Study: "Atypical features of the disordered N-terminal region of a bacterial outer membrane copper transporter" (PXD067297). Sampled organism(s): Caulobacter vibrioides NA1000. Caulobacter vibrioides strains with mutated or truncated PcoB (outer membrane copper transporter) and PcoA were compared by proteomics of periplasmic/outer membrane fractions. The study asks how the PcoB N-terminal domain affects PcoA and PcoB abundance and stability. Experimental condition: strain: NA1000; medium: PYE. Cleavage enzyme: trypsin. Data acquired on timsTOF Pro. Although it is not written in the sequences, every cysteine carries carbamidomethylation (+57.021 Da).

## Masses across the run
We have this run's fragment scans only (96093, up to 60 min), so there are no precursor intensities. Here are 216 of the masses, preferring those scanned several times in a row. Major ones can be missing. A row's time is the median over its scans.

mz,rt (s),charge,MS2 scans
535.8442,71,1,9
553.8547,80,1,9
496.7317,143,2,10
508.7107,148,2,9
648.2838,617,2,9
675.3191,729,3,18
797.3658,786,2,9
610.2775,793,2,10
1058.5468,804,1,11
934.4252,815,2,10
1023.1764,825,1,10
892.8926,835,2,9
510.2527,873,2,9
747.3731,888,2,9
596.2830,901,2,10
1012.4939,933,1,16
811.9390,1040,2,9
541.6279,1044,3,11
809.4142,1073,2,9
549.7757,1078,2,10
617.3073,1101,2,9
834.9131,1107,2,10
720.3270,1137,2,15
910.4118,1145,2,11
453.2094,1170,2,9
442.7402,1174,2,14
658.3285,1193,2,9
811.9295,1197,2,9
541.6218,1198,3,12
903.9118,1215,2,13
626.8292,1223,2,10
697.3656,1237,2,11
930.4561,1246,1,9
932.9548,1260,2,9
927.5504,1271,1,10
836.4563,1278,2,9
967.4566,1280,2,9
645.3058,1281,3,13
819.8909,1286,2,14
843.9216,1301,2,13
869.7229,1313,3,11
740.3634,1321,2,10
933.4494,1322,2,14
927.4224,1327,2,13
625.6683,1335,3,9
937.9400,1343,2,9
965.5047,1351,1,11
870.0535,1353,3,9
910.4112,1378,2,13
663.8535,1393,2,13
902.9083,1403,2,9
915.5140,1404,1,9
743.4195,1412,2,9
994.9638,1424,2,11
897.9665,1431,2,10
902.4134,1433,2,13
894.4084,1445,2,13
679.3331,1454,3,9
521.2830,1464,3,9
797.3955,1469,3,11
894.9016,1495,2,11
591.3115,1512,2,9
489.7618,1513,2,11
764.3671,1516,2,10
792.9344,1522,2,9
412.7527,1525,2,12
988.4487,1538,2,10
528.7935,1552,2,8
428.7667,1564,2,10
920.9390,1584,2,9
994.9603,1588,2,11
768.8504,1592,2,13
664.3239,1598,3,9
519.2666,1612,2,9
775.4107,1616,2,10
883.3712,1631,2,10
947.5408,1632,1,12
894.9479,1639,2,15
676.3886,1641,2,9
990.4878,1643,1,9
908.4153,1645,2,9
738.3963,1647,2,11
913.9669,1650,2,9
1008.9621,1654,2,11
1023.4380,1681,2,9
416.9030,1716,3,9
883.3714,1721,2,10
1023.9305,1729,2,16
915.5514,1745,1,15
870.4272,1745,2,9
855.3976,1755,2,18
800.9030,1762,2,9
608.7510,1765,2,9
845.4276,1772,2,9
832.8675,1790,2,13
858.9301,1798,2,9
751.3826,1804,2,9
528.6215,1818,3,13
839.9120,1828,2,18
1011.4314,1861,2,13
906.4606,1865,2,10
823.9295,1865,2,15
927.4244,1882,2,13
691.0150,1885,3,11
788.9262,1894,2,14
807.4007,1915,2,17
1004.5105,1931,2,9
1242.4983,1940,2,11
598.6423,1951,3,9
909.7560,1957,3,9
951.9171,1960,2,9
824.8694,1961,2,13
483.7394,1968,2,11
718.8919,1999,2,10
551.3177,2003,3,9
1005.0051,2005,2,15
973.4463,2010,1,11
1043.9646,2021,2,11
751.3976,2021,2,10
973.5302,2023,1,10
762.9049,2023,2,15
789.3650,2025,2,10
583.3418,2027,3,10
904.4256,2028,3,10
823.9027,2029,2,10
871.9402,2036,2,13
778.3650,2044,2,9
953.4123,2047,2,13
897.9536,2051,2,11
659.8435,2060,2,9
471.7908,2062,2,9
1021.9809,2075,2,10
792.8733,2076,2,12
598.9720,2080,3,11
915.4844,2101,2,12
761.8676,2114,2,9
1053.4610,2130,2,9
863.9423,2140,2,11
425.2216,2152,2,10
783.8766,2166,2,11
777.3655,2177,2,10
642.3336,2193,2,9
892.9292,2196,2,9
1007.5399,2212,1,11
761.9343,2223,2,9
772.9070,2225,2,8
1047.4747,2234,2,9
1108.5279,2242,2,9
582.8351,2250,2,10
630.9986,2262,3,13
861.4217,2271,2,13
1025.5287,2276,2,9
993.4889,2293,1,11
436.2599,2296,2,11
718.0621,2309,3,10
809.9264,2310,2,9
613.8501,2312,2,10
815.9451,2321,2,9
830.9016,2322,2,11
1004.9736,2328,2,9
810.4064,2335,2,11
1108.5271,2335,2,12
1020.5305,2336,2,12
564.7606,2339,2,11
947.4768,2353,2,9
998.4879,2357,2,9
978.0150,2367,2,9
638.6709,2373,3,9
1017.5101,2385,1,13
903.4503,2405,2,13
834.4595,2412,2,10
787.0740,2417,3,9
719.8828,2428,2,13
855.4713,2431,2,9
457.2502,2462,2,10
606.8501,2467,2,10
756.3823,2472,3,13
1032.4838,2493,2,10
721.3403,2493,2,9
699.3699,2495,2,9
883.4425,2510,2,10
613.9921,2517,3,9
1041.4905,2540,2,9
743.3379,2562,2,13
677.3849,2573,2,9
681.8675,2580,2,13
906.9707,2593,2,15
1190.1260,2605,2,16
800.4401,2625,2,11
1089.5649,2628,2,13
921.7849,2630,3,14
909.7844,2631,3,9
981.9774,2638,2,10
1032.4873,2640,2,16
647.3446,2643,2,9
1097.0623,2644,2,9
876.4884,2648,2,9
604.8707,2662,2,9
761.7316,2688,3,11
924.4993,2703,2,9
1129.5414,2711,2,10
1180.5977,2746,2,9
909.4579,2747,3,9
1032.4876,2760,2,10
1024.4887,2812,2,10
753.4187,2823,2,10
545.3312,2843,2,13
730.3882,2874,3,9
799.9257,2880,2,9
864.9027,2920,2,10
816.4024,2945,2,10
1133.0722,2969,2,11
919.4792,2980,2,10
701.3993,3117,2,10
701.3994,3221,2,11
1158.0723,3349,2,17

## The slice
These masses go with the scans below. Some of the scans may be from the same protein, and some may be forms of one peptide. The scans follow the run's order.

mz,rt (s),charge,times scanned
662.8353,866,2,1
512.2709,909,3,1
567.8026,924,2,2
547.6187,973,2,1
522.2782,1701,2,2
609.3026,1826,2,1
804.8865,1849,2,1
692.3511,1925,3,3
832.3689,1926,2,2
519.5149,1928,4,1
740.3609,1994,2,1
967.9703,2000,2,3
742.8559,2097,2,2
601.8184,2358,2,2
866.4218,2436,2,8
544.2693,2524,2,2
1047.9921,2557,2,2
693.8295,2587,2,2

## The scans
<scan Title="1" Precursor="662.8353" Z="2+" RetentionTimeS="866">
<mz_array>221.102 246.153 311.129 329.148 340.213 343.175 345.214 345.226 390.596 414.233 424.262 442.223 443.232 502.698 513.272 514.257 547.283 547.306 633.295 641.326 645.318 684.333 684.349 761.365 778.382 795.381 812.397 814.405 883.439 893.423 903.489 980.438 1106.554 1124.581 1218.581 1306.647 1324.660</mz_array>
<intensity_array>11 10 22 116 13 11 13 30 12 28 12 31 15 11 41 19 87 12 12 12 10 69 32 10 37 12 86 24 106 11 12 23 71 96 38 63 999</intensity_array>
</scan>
Putative peptide: AEQLAQHSDLGR (0.99)
Fragment annotation:
311.129  b3-H2O
329.148  b3
345.226  y3
414.233  a4
442.223  b4
443.232  y4-NH3
513.272  b5
547.283  y5
641.326  b6
684.349  y6
761.365  b7-NH3
778.382  b7
795.381  y7-NH3
812.397  y7
883.439  y8
980.438  b9
1106.554  y10-H2O
1124.581  y10
1324.660  precursor

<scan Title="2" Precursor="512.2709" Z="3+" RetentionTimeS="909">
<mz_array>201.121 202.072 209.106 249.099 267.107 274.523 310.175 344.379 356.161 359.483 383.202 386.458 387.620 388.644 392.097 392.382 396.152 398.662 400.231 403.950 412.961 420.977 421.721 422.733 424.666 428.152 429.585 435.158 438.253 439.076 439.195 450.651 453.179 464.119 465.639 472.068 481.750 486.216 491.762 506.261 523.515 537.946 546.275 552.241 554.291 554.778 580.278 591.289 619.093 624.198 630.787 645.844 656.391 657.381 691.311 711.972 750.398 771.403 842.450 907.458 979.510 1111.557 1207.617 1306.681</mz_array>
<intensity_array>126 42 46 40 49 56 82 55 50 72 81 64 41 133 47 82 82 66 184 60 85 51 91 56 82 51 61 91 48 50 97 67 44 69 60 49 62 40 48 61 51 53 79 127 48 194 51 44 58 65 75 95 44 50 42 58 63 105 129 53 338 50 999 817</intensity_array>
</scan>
Putative peptide: DLVVEHADQKPQR (0.99)
Fragment annotation:
201.121  a2
209.106  int(HA)
249.099  int(EH-H2O)
267.107  int(EH)
310.175  b3-H2O
383.202  y3-NH3
400.231  y3
421.721  y7²⁺
481.750  y8-NH3²⁺
506.261  precursor-H2O³⁺
546.275  y9-NH3²⁺
554.778  y9²⁺
656.391  y5
771.403  y6
842.450  y7
979.510  y8
1207.617  y10
1306.681  y11

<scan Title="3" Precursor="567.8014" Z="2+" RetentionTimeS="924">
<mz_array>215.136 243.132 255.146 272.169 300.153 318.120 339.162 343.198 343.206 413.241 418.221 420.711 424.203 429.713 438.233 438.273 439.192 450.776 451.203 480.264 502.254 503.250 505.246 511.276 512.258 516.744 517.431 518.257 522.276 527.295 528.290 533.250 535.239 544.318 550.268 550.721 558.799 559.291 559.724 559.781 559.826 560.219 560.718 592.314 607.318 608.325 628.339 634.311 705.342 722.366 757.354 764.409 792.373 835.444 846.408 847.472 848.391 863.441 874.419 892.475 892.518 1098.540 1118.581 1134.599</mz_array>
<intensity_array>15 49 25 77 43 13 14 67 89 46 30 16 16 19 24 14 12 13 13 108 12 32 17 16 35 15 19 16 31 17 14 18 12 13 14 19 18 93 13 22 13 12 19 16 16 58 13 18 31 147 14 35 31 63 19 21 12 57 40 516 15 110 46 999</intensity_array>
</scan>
Putative peptide: LEGLNQHAPR (0.99)
Fragment annotation:
215.136  a2
243.132  b2
255.146  y2-NH3
272.169  y2
300.153  b3
343.206  y3
413.241  b4
418.221  y7²⁺
438.233  y8-NH3²⁺
451.203  int(NQHA)
480.264  y4
502.254  y9-H2O²⁺
558.799  precursor-H2O²⁺
559.291  precursor-NH3²⁺
608.325  y5
705.342  y6-NH3
722.366  y6
835.444  y7
846.408  b8-NH3
863.441  b8
892.475  y8
1134.599  precursor

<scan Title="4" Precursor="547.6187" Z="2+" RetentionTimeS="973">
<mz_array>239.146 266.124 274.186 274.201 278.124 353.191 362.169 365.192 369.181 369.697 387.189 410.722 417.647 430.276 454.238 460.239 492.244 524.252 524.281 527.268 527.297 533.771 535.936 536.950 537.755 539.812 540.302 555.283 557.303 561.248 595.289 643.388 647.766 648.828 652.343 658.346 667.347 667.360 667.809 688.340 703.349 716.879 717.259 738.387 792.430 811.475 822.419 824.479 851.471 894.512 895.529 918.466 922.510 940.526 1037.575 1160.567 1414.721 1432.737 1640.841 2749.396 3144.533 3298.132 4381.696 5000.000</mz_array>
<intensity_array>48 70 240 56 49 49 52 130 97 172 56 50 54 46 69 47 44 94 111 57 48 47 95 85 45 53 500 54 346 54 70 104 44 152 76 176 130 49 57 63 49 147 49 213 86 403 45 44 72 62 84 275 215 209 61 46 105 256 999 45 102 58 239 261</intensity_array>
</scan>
Putative peptide: unknown
Seems to contain ions of: AHGVTEKPYTPADVR (3+), giving b3 266.124, y2 274.186, b4 365.192, y5 557.303, y8 918.466, y13 1432.737

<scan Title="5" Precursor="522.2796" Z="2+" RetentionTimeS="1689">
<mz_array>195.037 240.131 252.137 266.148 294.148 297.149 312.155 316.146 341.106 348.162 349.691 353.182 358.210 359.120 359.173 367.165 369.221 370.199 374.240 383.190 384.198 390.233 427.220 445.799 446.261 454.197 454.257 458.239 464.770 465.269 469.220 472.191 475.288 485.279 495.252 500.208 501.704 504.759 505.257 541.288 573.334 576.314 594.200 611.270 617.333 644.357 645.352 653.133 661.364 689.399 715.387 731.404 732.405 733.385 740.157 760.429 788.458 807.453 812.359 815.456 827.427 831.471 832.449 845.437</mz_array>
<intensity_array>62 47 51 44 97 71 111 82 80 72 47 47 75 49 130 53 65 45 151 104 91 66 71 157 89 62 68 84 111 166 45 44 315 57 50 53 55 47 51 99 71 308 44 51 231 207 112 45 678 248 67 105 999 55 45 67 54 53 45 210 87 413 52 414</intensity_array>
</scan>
Putative peptide: DPVAWTVQK (0.99)
Fragment annotation:
294.148  b3-H2O
312.155  b3
359.173  int(AWT)
374.240  y3
383.190  b4
458.239  int(VAWT)
464.770  y8²⁺
475.288  y4
661.364  y5
732.405  y6
831.471  y7

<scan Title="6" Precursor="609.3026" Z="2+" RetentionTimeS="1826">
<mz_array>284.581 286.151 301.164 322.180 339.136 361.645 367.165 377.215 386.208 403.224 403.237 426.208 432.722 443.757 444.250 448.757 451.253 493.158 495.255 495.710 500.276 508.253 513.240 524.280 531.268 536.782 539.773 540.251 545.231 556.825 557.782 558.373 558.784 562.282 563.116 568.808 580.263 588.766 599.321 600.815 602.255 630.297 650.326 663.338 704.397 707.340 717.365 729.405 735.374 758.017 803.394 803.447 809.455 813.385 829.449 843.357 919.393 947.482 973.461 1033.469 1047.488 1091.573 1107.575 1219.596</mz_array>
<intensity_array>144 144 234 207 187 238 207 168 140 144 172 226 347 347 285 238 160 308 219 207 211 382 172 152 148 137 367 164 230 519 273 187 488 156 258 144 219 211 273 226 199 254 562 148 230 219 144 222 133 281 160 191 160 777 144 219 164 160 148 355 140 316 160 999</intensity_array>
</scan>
Putative peptide: unidentified

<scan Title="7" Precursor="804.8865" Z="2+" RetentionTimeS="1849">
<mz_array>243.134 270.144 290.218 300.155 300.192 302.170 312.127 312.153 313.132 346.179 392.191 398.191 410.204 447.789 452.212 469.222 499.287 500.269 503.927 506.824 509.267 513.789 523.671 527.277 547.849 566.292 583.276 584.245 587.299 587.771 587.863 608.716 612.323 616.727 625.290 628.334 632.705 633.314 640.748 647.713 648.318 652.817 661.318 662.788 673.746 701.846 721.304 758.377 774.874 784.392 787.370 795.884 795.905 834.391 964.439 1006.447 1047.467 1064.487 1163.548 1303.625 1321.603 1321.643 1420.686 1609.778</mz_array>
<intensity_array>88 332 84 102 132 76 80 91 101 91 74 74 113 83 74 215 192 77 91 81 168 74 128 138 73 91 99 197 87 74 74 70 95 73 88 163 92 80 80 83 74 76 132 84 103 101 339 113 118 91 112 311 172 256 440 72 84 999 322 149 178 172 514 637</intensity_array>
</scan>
Putative peptide: STVGTVTEIHDYMR (0.99)
Fragment annotation:
243.134  int(EI)
270.144  b3-H2O
302.170  int(TVT)
469.222  y3
527.277  b6-H2O
584.245  y4
628.334  b7-H2O
661.318  y11²⁺
701.846  y12-H2O²⁺
721.304  y5
795.884  precursor-H2O²⁺
834.391  y6
1047.467  y8-NH3
1064.487  y8
1163.548  y9
1303.625  b12
1321.603  y11
1420.686  y12

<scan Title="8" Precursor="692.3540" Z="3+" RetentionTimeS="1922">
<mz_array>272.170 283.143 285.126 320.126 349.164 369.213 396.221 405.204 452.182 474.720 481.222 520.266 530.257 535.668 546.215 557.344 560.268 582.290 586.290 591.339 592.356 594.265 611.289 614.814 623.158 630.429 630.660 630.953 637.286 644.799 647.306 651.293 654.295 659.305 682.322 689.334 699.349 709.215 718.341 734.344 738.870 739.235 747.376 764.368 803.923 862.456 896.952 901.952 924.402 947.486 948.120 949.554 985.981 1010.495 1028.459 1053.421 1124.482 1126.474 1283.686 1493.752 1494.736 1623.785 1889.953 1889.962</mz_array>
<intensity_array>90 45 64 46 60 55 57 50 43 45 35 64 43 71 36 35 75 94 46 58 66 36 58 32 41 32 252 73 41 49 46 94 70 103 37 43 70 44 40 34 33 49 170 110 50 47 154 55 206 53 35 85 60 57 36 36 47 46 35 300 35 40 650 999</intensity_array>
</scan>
Putative peptide: NAPADIPDAFDPNKTHVPR (0.90)
Fragment annotation:
272.170  y2
283.143  b3
452.182  b5-NH3
582.290  b6
591.339  y5-H2O
630.660  y17³⁺
738.870  y13-NH3²⁺
747.376  y13²⁺
803.923  y14²⁺
896.952  y16²⁺
1493.752  y13
1889.953  y17
Looks chimeric with: IFAECLGGGMSSR (2+), giving y6 594.265, y7 651.293, y8 764.368, y9 924.402, y11 1124.482

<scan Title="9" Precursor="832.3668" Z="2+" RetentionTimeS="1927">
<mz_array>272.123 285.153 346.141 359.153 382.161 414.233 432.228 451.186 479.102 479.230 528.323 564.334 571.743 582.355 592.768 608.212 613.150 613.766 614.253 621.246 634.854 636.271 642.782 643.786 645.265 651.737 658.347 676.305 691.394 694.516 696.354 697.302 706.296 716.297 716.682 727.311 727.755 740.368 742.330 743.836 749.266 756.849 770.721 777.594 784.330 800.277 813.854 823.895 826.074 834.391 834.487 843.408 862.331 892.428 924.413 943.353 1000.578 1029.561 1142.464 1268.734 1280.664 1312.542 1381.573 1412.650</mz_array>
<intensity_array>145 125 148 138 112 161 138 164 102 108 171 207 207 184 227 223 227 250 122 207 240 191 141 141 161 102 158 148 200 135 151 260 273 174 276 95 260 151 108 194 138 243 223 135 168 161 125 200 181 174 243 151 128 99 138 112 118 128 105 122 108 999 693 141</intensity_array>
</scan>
Putative peptide: not identified

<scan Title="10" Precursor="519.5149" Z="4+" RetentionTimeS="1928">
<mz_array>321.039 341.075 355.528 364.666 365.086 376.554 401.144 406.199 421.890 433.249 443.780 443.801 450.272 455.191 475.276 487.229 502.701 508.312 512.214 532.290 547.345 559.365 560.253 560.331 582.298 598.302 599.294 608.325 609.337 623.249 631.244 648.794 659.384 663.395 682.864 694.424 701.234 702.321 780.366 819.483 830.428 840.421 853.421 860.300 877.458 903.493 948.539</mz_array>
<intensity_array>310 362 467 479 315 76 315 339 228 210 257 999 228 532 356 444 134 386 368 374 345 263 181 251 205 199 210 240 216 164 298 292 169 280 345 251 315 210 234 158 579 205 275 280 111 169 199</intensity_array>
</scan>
Putative peptide: NAPADIPDAFDPNKTHVPR (0.90)
Fragment annotation:
532.290  y9²⁺
582.298  b6
598.302  y16³⁺
609.337  y5
948.539  y8

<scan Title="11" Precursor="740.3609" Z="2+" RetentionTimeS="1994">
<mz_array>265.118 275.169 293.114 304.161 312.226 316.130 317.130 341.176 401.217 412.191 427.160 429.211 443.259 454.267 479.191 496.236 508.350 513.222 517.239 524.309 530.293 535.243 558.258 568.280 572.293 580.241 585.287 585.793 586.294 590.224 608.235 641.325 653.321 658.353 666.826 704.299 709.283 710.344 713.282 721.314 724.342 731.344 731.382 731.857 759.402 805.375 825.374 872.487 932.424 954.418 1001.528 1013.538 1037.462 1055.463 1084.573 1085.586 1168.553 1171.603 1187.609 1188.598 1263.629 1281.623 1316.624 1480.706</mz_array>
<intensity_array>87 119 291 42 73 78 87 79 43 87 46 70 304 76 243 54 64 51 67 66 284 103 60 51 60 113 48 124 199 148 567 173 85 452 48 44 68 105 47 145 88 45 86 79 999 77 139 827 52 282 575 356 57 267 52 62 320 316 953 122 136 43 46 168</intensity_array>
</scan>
Putative peptide: YEWELTQSPAGAK (0.99)
Fragment annotation:
265.118  a2
275.169  y3
293.114  b2
316.130  int(EW)
429.211  int(WEL)
443.259  y5
479.191  b3
530.293  y6
558.258  int(EWEL)
580.241  a4
585.793  y11-NH3²⁺
590.224  b4-H2O
608.235  b4
641.325  y7-NH3
658.353  y7
721.314  b5
731.344  precursor-H2O²⁺
731.857  precursor-NH3²⁺
759.402  y8
872.487  y9
932.424  b7-H2O
1001.528  y10
1037.462  b8
1187.609  y11
Looks chimeric with: VVILTEDGSYVER (2+), giving y2 304.161, b3 312.226, y6 710.344, y7 825.374, y8 954.418, y9 1055.463, y10 1168.553

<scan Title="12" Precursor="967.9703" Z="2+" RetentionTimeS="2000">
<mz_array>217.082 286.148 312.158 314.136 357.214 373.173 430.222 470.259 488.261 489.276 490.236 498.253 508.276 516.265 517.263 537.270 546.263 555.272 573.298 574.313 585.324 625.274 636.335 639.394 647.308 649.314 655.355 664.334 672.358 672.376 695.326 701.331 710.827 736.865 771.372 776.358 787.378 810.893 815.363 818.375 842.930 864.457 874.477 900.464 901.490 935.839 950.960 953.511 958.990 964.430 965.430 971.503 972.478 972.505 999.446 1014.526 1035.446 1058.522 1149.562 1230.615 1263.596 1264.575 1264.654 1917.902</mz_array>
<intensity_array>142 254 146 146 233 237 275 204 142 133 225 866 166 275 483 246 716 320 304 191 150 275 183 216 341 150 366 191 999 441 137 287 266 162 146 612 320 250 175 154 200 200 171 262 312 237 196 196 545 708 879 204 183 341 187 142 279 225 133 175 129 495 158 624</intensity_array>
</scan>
Putative peptide: SEVTVGVDLASTETGDAQR (0.99)
Fragment annotation:
217.082  b2
286.148  y2-NH3
357.214  int(VTVG)
498.253  b5-H2O
516.265  b5
546.263  y5
555.272  b6-H2O
573.298  b6
647.308  y6
672.358  b7
701.331  y14-H2O²⁺
776.358  y7
787.378  b8
900.464  b9
953.511  b10-H2O
964.430  y9
971.503  b10
1058.522  b11
1263.596  y12

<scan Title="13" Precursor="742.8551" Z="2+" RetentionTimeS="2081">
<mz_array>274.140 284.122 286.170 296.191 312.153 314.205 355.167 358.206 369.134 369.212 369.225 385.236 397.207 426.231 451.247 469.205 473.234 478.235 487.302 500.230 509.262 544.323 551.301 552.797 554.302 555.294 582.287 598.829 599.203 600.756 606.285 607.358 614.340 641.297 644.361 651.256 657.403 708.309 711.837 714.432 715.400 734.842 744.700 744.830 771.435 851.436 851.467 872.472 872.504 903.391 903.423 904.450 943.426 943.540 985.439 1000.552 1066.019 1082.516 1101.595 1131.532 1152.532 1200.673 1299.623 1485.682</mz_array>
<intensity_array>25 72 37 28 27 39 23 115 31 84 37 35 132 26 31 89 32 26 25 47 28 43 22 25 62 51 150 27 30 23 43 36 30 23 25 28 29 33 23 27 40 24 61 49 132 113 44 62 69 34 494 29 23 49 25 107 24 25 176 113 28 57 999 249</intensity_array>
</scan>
Compared with scan 8, the neutral mass is about 590.34 Da lighter. Recurring here: scan 8's b6. Moved by the same mass: scan 8's y13 to 903.423 (y8 here), y17 to 1299.623 (y12 here).
Putative peptide: NAPADIPDAFDPNK (0.90)
Fragment annotation:
284.122  int(PAD)
358.206  y3
397.207  int(PADI)
469.205  b5
473.234  y4
582.287  b6
903.423  y8
1131.532  y10
1299.623  y12
Looks chimeric with: TALVTGATGGIGGAIAR (2+), giving y5 487.302, y6 544.323, y7 657.403, b8 715.400, y12 1000.552, y13 1101.595, y14 1200.673

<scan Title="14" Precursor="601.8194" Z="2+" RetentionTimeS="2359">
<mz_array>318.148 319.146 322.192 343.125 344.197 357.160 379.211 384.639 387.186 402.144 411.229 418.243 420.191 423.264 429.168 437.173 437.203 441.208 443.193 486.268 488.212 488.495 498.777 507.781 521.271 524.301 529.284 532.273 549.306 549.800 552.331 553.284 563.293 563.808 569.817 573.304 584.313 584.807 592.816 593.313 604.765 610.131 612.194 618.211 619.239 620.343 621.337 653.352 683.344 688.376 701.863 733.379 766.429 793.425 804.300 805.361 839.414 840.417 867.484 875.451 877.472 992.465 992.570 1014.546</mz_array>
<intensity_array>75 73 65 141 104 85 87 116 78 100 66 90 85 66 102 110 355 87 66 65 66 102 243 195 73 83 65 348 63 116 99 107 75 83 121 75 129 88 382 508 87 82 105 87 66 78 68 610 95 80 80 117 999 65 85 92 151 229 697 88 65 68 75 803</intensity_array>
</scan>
Putative peptide: STFTIETLYK (0.99)
Fragment annotation:
318.148  b3-H2O
423.264  y3
437.203  b4
498.777  y8-H2O²⁺
507.781  y8²⁺
524.301  y4
532.273  b5-H2O
549.306  y9-H2O²⁺
549.800  y9-NH3²⁺
592.816  precursor-H2O²⁺
593.313  precursor-NH3²⁺
653.352  y5
766.429  y6
867.484  y7
875.451  b8-H2O
1014.546  y8

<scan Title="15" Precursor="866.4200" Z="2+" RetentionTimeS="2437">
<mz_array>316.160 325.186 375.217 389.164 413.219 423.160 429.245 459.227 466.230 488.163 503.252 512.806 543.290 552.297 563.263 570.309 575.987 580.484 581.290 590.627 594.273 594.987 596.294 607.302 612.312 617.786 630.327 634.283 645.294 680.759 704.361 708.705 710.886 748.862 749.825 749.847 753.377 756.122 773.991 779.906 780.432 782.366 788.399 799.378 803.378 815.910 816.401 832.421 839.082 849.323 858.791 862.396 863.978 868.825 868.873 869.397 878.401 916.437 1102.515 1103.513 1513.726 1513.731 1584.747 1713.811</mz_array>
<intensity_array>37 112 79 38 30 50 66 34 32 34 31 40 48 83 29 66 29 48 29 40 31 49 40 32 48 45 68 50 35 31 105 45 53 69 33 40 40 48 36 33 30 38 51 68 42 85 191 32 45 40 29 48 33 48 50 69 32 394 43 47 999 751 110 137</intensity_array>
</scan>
Putative peptide: FAPLNSWPDNTNLDK (0.99)
Fragment annotation:
316.160  b3
325.186  int(PLN)
375.217  y3
429.245  b4
543.290  b5
612.312  b6-H2O
630.327  b6
704.361  y6
748.862  y13-NH3²⁺
799.378  b7-NH3
816.401  b7
916.437  y8
1102.515  y9
1103.513  y9 isotope
1513.726  y13
1584.747  y14

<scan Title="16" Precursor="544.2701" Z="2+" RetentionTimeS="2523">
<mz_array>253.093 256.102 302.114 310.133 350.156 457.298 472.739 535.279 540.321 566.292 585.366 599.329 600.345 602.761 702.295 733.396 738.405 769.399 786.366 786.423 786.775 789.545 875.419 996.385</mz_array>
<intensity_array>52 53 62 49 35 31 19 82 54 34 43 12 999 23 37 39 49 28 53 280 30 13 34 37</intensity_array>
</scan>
Putative peptide: DWWPQSLR (0.90)
Fragment annotation:
302.114  b2
600.345  y5
769.399  y6-NH3
786.423  y6

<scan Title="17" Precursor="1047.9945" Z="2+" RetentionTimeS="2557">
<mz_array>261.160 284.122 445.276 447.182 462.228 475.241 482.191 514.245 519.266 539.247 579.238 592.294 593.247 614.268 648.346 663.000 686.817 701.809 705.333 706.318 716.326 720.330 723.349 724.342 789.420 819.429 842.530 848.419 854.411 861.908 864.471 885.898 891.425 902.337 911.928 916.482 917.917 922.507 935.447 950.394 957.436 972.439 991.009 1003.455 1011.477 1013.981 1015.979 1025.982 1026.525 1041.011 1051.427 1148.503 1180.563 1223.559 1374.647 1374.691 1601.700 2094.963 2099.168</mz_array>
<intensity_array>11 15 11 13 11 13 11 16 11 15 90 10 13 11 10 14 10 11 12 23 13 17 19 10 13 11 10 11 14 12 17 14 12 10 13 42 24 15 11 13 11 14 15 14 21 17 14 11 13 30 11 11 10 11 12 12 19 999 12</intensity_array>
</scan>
Putative peptide: LFSFNNPAGACPVCDGLGAK (0.90)
Fragment annotation:
261.160  b2
445.276  y5
686.817  y14²⁺
705.333  b6-H2O
706.318  b6-NH3
720.330  y7
723.349  b6
891.425  b8
917.917  y18²⁺
2094.963  precursor

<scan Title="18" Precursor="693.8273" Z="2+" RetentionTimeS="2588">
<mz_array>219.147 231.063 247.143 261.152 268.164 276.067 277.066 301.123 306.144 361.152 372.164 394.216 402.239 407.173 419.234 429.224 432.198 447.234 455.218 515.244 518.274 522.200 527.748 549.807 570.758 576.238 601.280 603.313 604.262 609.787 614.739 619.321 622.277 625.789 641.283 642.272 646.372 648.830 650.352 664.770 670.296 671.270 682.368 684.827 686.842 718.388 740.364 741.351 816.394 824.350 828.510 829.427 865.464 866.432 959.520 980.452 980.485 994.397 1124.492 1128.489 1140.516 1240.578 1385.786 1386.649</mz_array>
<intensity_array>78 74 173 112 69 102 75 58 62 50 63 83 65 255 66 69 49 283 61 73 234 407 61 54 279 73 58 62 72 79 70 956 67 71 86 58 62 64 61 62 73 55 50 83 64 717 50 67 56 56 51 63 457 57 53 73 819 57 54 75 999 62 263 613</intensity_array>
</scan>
Putative peptide: FVCDFVTAWNK (0.99)
Fragment annotation:
219.147  a2
247.143  b2
261.152  y2
276.067  int(CD)
372.164  int(AWN)
407.173  b3
429.224  y3-H2O
447.234  y3
518.274  y4
522.200  b4
570.758  y9²⁺
619.321  y5
684.827  precursor-H2O²⁺
718.388  y6
865.464  y7
980.485  y8
1140.516  y9
1386.649  precursor

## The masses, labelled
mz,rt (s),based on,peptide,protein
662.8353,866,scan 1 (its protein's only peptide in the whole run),AEQLAQHSDLGR,relE3 (rests on one peptide)
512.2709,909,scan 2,DLVVEHADQKPQR,Hot dog superfamily thioesterase (A0A0H3C3E4)
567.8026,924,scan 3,LEGLNQHAPR,katG
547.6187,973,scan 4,unassigned,-
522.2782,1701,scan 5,DPVAWTVQK,YceI/cytochrome b561 periplasmic protein (A0A0H3CF39)
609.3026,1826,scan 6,unassigned,-
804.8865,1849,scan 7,STVGTVTEIHDYMR,uvrA
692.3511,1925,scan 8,NAPADIPDAFDPNKTHVPR,katG
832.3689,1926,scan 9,unassigned,-
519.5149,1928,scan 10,NAPADIPDAFDPNKTHVPR,katG
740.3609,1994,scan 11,YEWELTQSPAGAK,katG
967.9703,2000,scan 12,SEVTVGVDLASTETGDAQR,YceI/cytochrome b561 periplasmic protein (A0A0H3CF39)
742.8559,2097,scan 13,NAPADIPDAFDPNK,katG
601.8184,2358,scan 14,STFTIETLYK,uvrA
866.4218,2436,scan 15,FAPLNSWPDNTNLDK,katG
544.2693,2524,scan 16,DWWPQSLR,katG
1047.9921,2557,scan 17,LFSFNNPAGACPVCDGLGAK,uvrA
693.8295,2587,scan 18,FVCDFVTAWNK,katG

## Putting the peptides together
- Scans 3, 8, 10, 11, 13, 15, 16 and 18: 7 peptides of Catalase-peroxidase (katG, O31066). These scans cover residues 25-42, 117-131, 327-339, 345-363 and 706-716 of its 727 residues.
- Scans 5 and 12: 2 peptides of YceI/cytochrome b561 periplasmic protein (CCNA_03502, A0A0H3CF39). These scans cover residues 263-271 and 307-325 of its 427 residues.
- Scans 7, 14 and 17: 3 peptides of UvrABC system protein A (uvrA, A0A0H3CB72). These scans cover residues 100-113, 275-294 and 657-666 of its 968 residues.